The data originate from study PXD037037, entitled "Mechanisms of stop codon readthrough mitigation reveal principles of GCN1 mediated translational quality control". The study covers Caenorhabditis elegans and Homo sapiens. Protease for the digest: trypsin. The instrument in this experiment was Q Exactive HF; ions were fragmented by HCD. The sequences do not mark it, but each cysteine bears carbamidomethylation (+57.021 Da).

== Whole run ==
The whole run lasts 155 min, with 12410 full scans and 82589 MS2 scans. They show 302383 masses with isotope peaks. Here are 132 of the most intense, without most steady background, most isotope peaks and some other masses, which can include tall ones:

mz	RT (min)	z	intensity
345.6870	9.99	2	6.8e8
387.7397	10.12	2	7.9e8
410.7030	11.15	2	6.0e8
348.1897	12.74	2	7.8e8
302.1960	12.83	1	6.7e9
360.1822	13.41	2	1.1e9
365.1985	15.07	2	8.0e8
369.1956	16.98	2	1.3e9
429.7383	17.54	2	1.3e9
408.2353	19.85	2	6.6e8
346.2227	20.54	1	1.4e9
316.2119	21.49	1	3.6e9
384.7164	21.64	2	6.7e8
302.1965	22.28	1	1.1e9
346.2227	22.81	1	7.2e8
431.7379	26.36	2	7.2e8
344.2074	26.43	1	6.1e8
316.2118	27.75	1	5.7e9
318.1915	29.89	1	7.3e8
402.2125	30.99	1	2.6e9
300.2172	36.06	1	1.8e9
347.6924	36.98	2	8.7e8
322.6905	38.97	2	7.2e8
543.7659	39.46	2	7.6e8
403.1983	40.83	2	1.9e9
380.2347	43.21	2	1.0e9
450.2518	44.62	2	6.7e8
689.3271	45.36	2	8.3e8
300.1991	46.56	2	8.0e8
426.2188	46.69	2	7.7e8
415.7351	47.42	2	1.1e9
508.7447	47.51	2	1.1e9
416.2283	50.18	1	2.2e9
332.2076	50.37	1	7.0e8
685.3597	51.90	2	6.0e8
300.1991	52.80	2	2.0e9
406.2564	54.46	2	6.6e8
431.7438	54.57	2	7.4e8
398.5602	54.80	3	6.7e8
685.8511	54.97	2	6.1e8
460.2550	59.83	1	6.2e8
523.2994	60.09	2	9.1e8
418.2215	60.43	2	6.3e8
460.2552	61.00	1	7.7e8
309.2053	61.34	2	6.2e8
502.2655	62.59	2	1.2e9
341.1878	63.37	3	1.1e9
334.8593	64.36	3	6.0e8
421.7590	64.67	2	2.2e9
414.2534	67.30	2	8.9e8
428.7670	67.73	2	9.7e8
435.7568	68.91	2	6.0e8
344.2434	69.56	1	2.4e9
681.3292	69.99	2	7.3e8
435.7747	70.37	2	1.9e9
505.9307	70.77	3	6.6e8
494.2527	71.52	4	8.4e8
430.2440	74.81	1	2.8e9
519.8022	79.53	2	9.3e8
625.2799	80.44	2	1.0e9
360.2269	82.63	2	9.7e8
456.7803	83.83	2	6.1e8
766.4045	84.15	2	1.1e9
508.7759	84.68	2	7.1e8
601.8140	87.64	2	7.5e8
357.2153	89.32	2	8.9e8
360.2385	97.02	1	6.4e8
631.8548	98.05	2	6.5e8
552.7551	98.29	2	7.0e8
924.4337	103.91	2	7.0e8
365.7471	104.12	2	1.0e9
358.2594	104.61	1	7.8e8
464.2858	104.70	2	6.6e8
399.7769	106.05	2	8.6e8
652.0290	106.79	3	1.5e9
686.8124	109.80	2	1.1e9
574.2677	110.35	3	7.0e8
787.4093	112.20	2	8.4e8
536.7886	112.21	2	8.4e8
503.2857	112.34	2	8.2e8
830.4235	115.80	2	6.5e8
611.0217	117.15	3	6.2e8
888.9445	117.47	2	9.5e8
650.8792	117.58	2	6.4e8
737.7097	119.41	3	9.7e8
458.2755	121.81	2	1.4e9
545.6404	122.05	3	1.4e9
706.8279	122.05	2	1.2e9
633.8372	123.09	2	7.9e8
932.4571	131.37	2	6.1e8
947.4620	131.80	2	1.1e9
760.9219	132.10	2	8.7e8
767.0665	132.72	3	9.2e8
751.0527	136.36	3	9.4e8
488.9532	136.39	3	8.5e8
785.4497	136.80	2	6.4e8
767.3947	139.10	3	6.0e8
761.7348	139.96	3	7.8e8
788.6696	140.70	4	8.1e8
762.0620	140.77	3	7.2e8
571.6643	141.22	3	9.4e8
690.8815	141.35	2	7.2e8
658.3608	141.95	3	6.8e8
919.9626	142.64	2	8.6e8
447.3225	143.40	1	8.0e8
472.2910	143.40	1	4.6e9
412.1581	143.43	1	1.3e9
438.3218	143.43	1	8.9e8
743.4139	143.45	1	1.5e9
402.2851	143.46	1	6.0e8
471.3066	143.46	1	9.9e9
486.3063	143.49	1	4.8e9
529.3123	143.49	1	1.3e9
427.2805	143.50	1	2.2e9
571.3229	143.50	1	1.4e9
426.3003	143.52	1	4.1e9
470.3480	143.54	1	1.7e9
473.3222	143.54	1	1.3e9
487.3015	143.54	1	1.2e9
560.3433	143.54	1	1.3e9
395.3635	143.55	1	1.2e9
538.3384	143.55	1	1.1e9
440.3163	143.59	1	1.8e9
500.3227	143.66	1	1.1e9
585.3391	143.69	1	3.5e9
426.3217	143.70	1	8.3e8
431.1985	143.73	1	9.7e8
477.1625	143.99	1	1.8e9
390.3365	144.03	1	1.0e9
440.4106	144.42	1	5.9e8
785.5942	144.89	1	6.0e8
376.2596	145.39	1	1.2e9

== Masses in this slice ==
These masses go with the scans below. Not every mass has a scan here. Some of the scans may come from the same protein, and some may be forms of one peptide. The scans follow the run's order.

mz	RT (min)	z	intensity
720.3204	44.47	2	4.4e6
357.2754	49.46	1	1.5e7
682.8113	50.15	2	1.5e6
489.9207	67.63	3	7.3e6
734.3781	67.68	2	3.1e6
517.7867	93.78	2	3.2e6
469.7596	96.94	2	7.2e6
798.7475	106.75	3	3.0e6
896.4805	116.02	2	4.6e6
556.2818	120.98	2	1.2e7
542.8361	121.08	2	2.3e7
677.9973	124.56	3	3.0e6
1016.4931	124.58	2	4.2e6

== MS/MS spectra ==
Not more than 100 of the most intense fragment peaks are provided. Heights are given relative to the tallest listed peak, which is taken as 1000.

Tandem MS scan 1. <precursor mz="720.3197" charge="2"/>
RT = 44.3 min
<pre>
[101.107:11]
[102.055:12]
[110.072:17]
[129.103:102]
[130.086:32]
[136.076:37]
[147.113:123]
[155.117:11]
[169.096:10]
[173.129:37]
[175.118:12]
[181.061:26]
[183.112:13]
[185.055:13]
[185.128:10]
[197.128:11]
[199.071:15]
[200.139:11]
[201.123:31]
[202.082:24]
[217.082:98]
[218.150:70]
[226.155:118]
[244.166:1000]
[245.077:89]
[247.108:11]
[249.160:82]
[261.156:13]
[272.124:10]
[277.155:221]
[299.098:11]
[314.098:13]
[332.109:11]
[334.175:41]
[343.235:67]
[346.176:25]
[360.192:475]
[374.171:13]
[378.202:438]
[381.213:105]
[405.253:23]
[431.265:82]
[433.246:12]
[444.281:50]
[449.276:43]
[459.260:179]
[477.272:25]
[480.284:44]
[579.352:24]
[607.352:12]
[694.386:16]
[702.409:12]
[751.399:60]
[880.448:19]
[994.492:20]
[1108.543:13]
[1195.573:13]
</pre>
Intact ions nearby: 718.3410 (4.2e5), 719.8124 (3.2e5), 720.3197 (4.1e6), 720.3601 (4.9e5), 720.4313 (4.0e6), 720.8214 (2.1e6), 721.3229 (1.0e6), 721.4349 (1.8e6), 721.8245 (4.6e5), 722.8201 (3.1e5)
Call: DESNNEGDVVYAK
How sure: 0.99
Source protein: Steroidogenic acute regulatory-like protein 1 (strl-1, O17883)
Peaks accounted for: imm. K = 101.107 | imm. E = 102.055 | y_1-H2O = 129.103 | y_1-NH3 = 130.086 | imm. Y = 136.076 | y_1 = 147.113 | y_2-H2O = 200.139 | y_2-NH3 = 201.123 | a_2 = 217.082 | y_2 = 218.150 | b_2 = 245.077 | b_3-H2O = 314.098 | b_3 = 332.109 | y_3 = 381.213 | y_4 = 480.284 | y_5 = 579.352 | y_6 = 694.386 | y_7 = 751.399 | y_8 = 880.448 | y_9 = 994.492 | y_10 = 1108.543 | y_11 = 1195.573

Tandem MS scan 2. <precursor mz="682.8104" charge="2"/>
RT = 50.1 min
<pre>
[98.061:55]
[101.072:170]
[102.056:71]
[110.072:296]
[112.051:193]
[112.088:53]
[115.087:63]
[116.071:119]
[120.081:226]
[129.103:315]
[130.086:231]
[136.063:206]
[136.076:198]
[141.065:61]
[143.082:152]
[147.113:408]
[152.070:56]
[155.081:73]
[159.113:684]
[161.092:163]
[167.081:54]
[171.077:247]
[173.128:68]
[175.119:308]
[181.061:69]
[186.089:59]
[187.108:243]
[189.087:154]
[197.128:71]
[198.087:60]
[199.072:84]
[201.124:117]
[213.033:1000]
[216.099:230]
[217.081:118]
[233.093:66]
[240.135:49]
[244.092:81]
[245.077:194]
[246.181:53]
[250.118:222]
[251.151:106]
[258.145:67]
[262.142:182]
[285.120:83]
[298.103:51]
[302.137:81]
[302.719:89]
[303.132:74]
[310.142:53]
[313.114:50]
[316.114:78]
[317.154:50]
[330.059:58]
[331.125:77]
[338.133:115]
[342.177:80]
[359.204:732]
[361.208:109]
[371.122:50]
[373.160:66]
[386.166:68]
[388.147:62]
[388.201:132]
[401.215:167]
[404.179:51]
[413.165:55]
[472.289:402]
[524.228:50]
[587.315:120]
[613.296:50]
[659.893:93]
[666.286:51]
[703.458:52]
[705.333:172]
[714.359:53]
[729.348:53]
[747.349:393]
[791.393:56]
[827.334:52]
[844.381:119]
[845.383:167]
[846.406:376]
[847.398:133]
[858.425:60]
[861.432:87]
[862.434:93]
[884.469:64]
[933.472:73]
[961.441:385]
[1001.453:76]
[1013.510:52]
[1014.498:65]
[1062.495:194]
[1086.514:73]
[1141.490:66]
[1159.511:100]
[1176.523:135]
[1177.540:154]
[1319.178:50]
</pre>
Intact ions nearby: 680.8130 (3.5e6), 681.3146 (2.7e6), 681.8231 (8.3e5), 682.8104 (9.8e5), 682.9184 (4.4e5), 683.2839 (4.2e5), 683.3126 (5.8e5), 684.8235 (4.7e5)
Call: STNTDVCDIPSR
How sure: 0.99
Source protein: Tubulin beta chain (tbb-6, G5EF01)
Peaks accounted for: imm. R-NH3 = 112.088 | a_2 = 161.092 | b_2-H2O = 171.077 | y_1 = 175.119 | b_2 = 189.087 | b_3-H2O = 285.120 | b_3 = 303.132 | int(NTD-H2O) = 313.114 | int(NTD) = 331.125 | y_3-NH3 = 342.177 | y_3 = 359.204 | b_4-H2O = 386.166 | b_4 = 404.179 | y_4 = 472.289 | y_5 = 587.315 | y_6 = 747.349 | y_7 = 846.406 | y_8 = 961.441 | y_9 = 1062.495 | y_10-NH3 = 1159.511 | y_10 = 1176.523

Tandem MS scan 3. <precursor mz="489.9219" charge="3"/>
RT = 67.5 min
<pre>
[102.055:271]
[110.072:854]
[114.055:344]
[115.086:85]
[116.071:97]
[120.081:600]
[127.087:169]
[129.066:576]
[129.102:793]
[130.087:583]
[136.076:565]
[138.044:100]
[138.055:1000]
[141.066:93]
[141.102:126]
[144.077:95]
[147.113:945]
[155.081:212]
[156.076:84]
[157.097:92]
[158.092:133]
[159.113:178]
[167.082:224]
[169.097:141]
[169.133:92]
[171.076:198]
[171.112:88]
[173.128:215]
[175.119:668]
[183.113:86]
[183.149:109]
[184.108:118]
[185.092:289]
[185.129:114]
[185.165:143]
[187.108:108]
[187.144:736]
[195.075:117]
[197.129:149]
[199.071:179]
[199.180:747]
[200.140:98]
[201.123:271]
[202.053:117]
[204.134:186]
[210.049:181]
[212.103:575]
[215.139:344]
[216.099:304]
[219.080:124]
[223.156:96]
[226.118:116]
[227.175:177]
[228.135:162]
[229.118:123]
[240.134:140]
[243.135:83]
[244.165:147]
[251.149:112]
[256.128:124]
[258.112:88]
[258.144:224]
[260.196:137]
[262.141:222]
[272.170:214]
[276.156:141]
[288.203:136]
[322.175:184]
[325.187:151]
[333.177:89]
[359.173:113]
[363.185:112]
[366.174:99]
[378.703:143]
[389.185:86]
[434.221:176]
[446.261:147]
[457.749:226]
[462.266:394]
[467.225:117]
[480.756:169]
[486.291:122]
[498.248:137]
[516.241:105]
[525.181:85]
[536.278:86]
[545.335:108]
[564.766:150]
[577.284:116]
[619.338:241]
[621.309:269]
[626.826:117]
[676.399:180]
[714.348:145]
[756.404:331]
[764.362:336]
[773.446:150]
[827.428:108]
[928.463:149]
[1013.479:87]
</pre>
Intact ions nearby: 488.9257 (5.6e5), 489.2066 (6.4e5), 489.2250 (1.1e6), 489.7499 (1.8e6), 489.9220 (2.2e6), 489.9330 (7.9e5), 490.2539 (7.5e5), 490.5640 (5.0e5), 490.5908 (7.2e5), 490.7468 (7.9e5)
Call: TNPNLTLHDVTDK
How sure: 0.99
Source protein: Steroidogenic acute regulatory-like protein 1 (strl-1, O17883)
Peaks accounted for: imm. H = 110.072 | y_1-H2O = 129.102 | y_1-NH3 = 130.087 | y_1 = 147.113 | b_2-NH3 = 199.071 | b_2 = 216.099 | y_2 = 262.141 | y_3 = 363.185 | y_5 = 577.284 | y_11++ = 626.826 | y_6 = 714.348 | y_7 = 827.428 | y_8 = 928.463

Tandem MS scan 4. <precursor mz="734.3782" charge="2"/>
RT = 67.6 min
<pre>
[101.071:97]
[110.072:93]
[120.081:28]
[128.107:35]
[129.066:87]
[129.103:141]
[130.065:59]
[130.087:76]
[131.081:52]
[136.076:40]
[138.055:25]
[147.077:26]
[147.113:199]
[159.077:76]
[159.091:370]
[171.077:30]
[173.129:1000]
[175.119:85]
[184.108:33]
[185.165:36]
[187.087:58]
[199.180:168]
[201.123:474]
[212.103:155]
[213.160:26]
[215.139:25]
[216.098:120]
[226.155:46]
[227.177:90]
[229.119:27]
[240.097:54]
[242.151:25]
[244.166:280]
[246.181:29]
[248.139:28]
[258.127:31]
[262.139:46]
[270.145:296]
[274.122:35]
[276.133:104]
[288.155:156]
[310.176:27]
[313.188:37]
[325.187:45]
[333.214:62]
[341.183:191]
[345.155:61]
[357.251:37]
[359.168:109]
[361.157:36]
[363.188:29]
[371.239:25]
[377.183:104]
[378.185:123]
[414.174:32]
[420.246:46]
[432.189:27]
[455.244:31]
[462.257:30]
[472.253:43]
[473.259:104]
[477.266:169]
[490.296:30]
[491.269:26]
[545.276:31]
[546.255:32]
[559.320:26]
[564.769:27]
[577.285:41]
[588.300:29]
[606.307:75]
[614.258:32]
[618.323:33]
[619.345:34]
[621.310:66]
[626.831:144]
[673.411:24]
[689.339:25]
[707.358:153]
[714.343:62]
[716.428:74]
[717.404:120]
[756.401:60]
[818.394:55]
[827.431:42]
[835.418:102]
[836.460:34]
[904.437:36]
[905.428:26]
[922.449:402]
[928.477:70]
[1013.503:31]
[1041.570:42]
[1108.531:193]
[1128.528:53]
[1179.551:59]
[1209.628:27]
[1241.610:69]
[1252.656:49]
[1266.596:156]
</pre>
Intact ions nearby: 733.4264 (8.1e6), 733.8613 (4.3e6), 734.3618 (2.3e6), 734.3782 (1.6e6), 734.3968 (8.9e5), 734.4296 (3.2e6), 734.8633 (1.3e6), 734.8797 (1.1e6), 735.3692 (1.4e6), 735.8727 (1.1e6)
Same neutral mass as scan 3, at another charge and at about the same time. Recurring here: that scan's y_1, y_2, y_3, y_5, y_6, y_7, y_8 and y_11++.
Call: TNPNLTLHDVTDK
How sure: 0.90
Source protein: Steroidogenic acute regulatory-like protein 1 (strl-1, O17883)
Peaks accounted for: imm. H = 110.072 | y_1-H2O = 129.103 | y_1-NH3 = 130.087 | y_1 = 147.113 | b_2 = 216.098 | y_2 = 262.139 | y_3 = 363.188 | y_4 = 462.257 | y_5 = 577.285 | y_11-NH3++ = 618.323 | y_11++ = 626.831 | y_6 = 714.343 | y_7 = 827.431 | y_8 = 928.477 | y_9 = 1041.570 | y_11 = 1252.656

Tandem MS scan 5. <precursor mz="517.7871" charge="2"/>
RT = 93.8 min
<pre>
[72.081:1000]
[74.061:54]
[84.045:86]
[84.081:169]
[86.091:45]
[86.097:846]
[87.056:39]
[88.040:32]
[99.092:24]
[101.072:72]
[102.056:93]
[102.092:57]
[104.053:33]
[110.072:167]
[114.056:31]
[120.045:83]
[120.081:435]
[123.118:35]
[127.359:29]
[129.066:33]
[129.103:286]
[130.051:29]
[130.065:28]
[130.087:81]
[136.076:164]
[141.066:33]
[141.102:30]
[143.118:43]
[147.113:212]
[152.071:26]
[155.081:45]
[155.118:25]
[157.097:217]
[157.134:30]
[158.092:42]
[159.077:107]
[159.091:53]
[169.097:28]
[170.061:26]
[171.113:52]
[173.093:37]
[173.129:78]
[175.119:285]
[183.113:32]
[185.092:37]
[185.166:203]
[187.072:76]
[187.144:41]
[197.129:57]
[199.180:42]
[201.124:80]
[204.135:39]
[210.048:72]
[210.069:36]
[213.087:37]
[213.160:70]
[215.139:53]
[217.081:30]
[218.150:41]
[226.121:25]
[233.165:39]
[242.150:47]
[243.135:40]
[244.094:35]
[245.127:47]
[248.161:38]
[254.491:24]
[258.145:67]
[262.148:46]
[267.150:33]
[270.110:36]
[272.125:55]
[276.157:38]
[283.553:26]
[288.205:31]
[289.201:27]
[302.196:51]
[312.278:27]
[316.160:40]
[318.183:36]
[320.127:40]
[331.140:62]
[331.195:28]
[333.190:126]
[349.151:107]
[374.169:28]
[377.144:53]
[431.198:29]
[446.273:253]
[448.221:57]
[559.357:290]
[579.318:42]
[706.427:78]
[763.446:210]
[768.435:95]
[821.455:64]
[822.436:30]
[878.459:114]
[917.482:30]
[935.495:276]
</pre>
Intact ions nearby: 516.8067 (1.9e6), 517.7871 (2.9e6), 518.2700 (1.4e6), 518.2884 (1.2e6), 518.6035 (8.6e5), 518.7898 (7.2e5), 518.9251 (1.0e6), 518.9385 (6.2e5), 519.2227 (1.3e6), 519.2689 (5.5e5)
Call: VGDGFILASR
How sure: 0.99
Source protein: Steroidogenic acute regulatory-like protein 1 (strl-1, O17883)
Peaks accounted for: imm. V = 72.081 | imm. L/I = 86.097 | imm. D = 88.040 | imm. F = 120.081 | a_2 = 129.103 | int(AS-H2O) = 141.066 | b_2 = 157.097 | y_1-NH3 = 158.092 | int(AS) = 159.077 | y_1 = 175.119 | y_2-NH3 = 245.127 | y_2 = 262.148 | b_3 = 272.125 | y_3-NH3 = 316.160 | int(GFI) = 318.183 | y_3 = 333.190 | int(GDGF) = 377.144 | y_4 = 446.273 | y_5 = 559.357 | y_6 = 706.427 | y_7 = 763.446 | y_9-H2O = 917.482 | y_9 = 935.495

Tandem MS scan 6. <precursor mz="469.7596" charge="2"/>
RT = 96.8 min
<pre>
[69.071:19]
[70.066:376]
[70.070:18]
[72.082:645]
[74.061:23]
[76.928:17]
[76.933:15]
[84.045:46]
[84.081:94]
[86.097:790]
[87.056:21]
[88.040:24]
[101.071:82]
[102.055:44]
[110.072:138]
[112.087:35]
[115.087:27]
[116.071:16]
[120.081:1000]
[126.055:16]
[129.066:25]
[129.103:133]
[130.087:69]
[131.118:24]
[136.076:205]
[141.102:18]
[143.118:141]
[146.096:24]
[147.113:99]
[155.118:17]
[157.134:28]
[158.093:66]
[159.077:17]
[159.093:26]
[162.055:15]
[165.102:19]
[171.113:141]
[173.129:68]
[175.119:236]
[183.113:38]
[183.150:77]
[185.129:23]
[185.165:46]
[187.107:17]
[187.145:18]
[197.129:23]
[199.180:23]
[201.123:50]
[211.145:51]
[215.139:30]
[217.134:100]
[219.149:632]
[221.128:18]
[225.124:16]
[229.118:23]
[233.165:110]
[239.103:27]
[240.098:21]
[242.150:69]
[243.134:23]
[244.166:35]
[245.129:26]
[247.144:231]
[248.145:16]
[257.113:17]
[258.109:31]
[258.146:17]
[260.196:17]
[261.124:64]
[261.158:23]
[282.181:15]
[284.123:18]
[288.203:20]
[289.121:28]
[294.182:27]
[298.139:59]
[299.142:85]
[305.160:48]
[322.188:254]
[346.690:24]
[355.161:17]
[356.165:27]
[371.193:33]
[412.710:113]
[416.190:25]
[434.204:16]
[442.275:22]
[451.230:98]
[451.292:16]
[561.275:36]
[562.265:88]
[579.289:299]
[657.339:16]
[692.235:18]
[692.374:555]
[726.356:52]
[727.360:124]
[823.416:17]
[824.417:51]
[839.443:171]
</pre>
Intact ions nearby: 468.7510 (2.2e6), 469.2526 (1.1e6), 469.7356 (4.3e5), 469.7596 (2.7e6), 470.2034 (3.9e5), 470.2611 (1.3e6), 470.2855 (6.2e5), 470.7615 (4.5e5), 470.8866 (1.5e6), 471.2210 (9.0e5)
Call: VFLQEFR
How sure: 0.99
Source protein: Probable actin-related protein 2/3 complex subunit 2 (arx-4, Q8WTM6)
Peaks accounted for: imm. V = 72.082 | imm. E-H2O = 84.045 | imm. L/I = 86.097 | imm. Q = 101.071 | imm. E = 102.055 | imm. R-NH3 = 112.087 | imm. F = 120.081 | y_1-NH3 = 158.093 | y_1 = 175.119 | a_2 = 219.149 | int(FL-CO) = 233.165 | int(QE-H2O) = 240.098 | int(LQ) = 242.150 | b_2 = 247.144 | int(QE) = 258.109 | int(FL) = 261.158 | y_2-NH3 = 305.160 | y_2 = 322.188 | y_5++ = 346.690 | int(LQE) = 371.193 | y_3-NH3 = 434.204 | y_3 = 451.230 | y_4-H2O = 561.275 | y_4-NH3 = 562.265 | y_4 = 579.289 | y_5 = 692.374 | y_6 = 839.443

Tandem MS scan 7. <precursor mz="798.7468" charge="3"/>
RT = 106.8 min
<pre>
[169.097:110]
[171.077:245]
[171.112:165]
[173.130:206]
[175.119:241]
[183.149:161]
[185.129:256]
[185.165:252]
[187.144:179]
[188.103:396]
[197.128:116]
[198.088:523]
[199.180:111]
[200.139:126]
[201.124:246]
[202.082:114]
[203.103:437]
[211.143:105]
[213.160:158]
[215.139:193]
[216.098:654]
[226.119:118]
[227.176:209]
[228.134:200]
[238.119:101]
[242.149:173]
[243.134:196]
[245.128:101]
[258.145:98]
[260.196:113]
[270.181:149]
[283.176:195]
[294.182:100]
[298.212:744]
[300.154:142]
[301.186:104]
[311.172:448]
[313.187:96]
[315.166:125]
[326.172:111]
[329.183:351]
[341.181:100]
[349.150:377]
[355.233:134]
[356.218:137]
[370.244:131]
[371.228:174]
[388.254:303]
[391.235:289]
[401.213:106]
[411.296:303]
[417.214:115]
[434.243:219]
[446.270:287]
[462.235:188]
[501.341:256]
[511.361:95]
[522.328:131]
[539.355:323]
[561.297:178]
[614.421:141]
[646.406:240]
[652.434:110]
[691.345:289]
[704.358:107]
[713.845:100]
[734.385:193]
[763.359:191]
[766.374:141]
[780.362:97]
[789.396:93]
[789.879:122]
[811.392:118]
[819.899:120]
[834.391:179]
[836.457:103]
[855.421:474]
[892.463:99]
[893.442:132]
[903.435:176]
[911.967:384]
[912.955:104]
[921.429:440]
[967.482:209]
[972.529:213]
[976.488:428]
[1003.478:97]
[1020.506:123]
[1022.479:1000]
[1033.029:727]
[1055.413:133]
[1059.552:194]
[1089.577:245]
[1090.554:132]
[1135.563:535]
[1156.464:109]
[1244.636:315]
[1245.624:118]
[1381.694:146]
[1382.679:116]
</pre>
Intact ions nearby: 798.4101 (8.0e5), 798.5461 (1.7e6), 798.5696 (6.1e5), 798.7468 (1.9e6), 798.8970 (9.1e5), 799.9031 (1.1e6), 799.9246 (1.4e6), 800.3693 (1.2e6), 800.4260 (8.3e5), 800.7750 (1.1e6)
Call: NTILEIAQEHGQSPNDRVPFK with an M+1 precursor
How sure: 0.99
Source protein: Integrin-linked protein kinase homolog pat-4 (pat-4, Q9TZC4)
Peaks accounted for: a_2 = 188.103 | b_2-H2O = 198.088 | b_2 = 216.098 | y_2 = 294.182 | a_3 = 301.186 | b_3-H2O = 311.172 | int(IAQ) = 313.187 | b_3 = 329.183 | int(ILE) = 356.218 | y_3 = 391.235 | y_5 = 646.406 | y_12++ = 691.345 | y_14-NH3++ = 811.392 | y_14++ = 819.899 | y_15++ = 855.421 | y_16++ = 911.967 | y_17-H2O++ = 967.482 | y_8 = 972.529 | y_17++ = 976.488 | y_18++ = 1033.029 | y_9 = 1059.552 | y_19++ = 1089.577 | y_11 = 1244.636 | y_12 = 1381.694

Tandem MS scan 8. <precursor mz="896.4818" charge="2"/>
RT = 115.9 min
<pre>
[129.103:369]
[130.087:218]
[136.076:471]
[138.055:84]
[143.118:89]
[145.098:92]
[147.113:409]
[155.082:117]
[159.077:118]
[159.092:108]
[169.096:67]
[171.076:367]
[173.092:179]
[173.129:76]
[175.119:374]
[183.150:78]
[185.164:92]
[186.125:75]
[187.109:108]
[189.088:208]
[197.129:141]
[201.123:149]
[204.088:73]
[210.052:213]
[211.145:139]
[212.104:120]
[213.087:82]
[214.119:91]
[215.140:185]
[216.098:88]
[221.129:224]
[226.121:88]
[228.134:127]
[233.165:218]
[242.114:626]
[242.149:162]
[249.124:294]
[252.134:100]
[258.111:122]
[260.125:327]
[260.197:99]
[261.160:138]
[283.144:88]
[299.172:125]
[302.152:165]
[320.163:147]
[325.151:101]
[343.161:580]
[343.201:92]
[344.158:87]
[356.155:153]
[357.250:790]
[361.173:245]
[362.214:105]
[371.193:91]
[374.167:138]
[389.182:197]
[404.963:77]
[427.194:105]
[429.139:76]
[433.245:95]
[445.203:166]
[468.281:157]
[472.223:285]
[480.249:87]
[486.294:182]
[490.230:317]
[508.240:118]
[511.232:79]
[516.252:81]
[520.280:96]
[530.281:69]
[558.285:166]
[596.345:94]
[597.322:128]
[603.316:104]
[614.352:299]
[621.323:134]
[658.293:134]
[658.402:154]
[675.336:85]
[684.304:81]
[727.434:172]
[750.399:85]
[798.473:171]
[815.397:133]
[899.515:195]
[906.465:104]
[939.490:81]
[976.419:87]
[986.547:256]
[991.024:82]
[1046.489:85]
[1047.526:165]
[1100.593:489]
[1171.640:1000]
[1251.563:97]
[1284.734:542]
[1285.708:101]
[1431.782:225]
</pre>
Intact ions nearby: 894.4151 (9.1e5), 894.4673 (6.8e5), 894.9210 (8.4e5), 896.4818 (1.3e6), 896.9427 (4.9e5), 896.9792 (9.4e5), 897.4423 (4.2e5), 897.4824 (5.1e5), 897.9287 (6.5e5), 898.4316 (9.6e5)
Call: TSATFIANSTAIQEPLK
How sure: 0.99
Source protein: Tubulin beta chain (tbb-6, G5EF01)
Peaks accounted for: y_1-H2O = 129.103 | y_1-NH3 = 130.087 | int(AT-CO) = 145.098 | y_1 = 147.113 | int(AT-H2O) = 155.082 | int(SA) = 159.077 | b_2-H2O = 171.076 | int(AT) = 173.092 | int(PL-CO) = 183.150 | b_2 = 189.088 | int(PL) = 211.145 | int(TF-CO) = 221.129 | int(FI-CO) = 233.165 | b_3-H2O = 242.114 | int(IQ) = 242.149 | int(TF) = 249.124 | int(QE) = 258.111 | b_3 = 260.125 | y_2 = 260.197 | int(FI) = 261.160 | int(IAN) = 299.172 | int(ATF-H2O) = 302.152 | int(ATF) = 320.163 | b_4-H2O = 343.161 | y_3 = 357.250 | b_4 = 361.173 | int(IQE) = 371.193 | int(ANST) = 374.167 | int(ATFI) = 433.245 | y_4-H2O = 468.281 | a_5 = 480.249 | y_4 = 486.294 | b_5-H2O = 490.230 | b_5 = 508.240 | y_5-H2O = 596.345 | y_5-NH3 = 597.322 | b_6-H2O = 603.316 | y_5 = 614.352 | b_6 = 621.323 | y_6 = 727.434 | y_7 = 798.473 | y_8 = 899.515 | y_9 = 986.547 | b_11-H2O = 1047.526 | y_10 = 1100.593 | y_11 = 1171.640 | y_12 = 1284.734 | y_13 = 1431.782

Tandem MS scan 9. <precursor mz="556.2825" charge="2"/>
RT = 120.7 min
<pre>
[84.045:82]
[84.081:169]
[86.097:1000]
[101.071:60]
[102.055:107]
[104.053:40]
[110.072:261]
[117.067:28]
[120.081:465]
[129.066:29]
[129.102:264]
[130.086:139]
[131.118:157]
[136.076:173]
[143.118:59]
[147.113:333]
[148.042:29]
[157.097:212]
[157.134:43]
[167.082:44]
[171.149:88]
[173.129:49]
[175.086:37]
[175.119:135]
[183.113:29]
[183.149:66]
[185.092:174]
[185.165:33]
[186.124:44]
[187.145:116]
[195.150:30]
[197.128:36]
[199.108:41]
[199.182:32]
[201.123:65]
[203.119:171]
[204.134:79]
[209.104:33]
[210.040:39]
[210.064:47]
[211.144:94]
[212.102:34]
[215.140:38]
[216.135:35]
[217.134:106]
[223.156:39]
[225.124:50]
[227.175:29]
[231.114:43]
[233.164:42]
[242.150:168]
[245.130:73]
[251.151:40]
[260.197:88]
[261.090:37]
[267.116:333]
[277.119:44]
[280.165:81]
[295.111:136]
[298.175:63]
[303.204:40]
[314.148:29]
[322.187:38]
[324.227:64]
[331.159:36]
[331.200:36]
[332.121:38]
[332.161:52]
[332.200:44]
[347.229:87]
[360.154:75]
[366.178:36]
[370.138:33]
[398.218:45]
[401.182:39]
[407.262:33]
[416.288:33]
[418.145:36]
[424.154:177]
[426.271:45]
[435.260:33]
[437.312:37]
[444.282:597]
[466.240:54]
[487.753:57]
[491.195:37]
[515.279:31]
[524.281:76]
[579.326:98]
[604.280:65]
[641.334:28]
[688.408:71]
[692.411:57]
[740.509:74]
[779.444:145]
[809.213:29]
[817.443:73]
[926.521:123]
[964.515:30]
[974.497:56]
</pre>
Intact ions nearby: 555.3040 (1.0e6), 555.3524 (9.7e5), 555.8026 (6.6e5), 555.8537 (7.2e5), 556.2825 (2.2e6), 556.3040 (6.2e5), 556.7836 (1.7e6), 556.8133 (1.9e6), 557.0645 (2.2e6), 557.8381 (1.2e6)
Call: M[Oxidation]FEMIPSLK
How sure: 0.99
Source protein: Acidic leucine-rich nuclear phosphoprotein 32-related protein 2 (T19H12.2, O01615) (or a close relative)
Peaks accounted for: imm. E-H2O = 84.045 | imm. K-NH3 = 84.081 | imm. L/I = 86.097 | imm. E = 102.055 | imm. M = 104.053 | imm. F = 120.081 | y_1-H2O = 129.102 | y_1-NH3 = 130.086 | y_1 = 147.113 | b_2-CH4SO = 231.114 | y_2 = 260.197 | a_2 = 267.116 | int(IPS-H2O) = 280.165 | b_2 = 295.111 | int(IPS) = 298.175 | y_3 = 347.229 | b_3-CH4SO = 360.154 | b_3 = 424.154 | y_4-H2O = 426.271 | y_4 = 444.282 | b_4-CH4SO = 491.195 | prec-CH4SO++ = 524.281 | b_5-CH4SO = 604.280 | y_6 = 688.408 | y_7 = 817.443 | y_8 = 964.515

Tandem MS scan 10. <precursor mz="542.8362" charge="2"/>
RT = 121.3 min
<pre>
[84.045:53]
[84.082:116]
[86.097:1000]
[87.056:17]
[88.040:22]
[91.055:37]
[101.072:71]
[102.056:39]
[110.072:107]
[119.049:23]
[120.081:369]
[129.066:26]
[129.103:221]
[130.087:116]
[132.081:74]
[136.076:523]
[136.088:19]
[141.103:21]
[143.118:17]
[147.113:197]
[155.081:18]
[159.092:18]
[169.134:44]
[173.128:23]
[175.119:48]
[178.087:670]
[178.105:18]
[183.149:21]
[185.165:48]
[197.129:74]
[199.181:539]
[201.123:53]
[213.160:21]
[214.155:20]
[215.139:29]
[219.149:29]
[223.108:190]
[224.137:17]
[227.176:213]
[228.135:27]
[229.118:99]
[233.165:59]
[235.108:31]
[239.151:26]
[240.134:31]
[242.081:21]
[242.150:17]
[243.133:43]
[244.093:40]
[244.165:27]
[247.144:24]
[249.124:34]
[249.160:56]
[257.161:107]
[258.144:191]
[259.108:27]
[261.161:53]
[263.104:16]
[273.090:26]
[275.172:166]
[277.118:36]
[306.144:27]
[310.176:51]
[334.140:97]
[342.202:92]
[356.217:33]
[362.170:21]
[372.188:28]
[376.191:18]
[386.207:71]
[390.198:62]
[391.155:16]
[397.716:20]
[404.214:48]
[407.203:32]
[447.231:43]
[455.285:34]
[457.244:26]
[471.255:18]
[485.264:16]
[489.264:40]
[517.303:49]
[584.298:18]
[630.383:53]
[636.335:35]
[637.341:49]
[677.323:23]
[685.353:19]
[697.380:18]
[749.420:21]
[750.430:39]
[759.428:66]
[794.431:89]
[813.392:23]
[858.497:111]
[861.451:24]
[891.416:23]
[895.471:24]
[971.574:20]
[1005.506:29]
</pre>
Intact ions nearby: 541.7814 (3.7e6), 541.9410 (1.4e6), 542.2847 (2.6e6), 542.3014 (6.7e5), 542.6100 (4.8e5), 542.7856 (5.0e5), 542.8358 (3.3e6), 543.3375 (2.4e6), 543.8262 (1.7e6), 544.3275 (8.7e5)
Call: IIVELLEQK
How sure: 0.99
Source protein: Probable actin-related protein 2/3 complex subunit 2 (arx-4, Q8WTM6)
Peaks accounted for: imm. E-H2O = 84.045 | imm. K-NH3 = 84.082 | imm. L/I = 86.097 | imm. Q = 101.072 | imm. E = 102.056 | y_1-H2O = 129.103 | y_1-NH3 = 130.087 | y_1 = 147.113 | a_2 = 199.181 | b_2 = 227.176 | y_2-H2O = 257.161 | y_2-NH3 = 258.144 | y_2 = 275.172 | int(IVE) = 342.202 | int(ELL) = 356.217 | y_3-H2O = 386.207 | y_3 = 404.214 | b_4 = 455.285 | int(ELLE) = 485.264 | y_4 = 517.303 | y_5 = 630.383 | y_6 = 759.428 | y_7 = 858.497 | y_8 = 971.574

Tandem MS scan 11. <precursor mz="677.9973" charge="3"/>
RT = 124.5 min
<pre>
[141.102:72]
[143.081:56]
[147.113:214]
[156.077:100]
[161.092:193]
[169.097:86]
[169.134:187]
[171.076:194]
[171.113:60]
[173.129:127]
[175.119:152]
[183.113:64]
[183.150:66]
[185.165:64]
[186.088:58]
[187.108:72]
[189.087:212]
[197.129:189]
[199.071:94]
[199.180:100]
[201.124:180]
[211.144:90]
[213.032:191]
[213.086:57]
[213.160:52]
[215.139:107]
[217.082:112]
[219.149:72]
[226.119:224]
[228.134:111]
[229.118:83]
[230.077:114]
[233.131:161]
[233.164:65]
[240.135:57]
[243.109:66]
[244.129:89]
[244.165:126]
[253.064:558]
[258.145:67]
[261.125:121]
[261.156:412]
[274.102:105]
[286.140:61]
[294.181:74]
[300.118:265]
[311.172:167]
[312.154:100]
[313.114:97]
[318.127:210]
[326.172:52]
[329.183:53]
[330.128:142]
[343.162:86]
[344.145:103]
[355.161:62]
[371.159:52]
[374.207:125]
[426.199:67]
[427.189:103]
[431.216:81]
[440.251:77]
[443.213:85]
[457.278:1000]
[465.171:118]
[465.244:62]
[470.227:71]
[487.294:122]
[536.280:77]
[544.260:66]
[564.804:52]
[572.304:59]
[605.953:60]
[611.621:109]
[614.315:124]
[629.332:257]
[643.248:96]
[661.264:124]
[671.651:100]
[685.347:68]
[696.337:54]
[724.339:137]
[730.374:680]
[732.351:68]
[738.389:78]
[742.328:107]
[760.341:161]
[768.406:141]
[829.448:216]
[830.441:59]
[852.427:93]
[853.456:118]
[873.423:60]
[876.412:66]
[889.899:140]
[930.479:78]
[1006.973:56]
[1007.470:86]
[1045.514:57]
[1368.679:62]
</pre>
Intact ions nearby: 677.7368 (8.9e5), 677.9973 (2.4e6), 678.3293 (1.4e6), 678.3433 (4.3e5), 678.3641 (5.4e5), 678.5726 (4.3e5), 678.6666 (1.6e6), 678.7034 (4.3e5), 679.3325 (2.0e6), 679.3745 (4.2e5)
Call: TSEIDDVLNDTVTGDPVNK
How sure: 0.99
Source protein: V-type proton ATPase 116 kDa subunit a 1 (unc-32, P30628)
Peaks accounted for: y_1 = 147.113 | a_2 = 161.092 | b_2-H2O = 171.076 | b_2 = 189.087 | int(VTG-H2O) = 240.135 | y_2-NH3 = 244.129 | int(VTG) = 258.145 | y_2 = 261.156 | int(TGD) = 274.102 | b_3-H2O = 300.118 | int(PVN) = 311.172 | int(DPV) = 312.154 | b_3 = 318.127 | int(DDV) = 330.128 | int(LND) = 343.162 | int(IDD) = 344.145 | int(TGDP) = 371.159 | int(DPVN) = 426.199 | b_4 = 431.216 | y_4-NH3 = 440.251 | int(IDDV) = 443.213 | y_4 = 457.278 | y_5 = 572.304 | y_6 = 629.332 | b_6-H2O = 643.248 | b_6 = 661.264 | y_7 = 730.374 | b_7-H2O = 742.328 | b_7 = 760.341 | y_8 = 829.448 | b_8 = 873.423 | y_9 = 930.479 | y_10 = 1045.514

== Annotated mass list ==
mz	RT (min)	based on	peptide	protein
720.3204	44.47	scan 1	DESNNEGDVVYAK	strl-1
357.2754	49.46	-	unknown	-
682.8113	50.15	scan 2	STNTDVCDIPSR	tbb-6
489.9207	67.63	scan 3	TNPNLTLHDVTDK	strl-1
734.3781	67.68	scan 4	TNPNLTLHDVTDK	strl-1
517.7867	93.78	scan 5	VGDGFILASR	strl-1
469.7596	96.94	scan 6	VFLQEFR	arx-4
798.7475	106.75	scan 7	NTILEIAQEHGQSPNDRVPFK with an M+1 precursor	pat-4
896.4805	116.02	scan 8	TSATFIANSTAIQEPLK	tbb-6
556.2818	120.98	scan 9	M[Oxidation]FEMIPSLK	T19H12.2 (or a close relative)
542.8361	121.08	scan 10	IIVELLEQK	arx-4
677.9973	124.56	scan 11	TSEIDDVLNDTVTGDPVNK	unc-32
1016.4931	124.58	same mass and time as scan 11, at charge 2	TSEIDDVLNDTVTGDPVNK	unc-32

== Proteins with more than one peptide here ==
- Scans 1, 3, 4 and 5: 3 peptides of Steroidogenic acute regulatory-like protein 1 (strl-1, O17883). These scans cover residues 23-35, 75-87 and 166-175 of its 259 residues.
- Scans 2 and 8: 2 peptides of Tubulin beta chain (tbb-6, G5EF01). These scans cover residues 346-357 and 361-377 of its 426 residues.
- Scans 6 and 10: 2 peptides of Probable actin-related protein 2/3 complex subunit 2 (arx-4, Q8WTM6). These scans cover residues 10-18 and 181-187 of its 301 residues.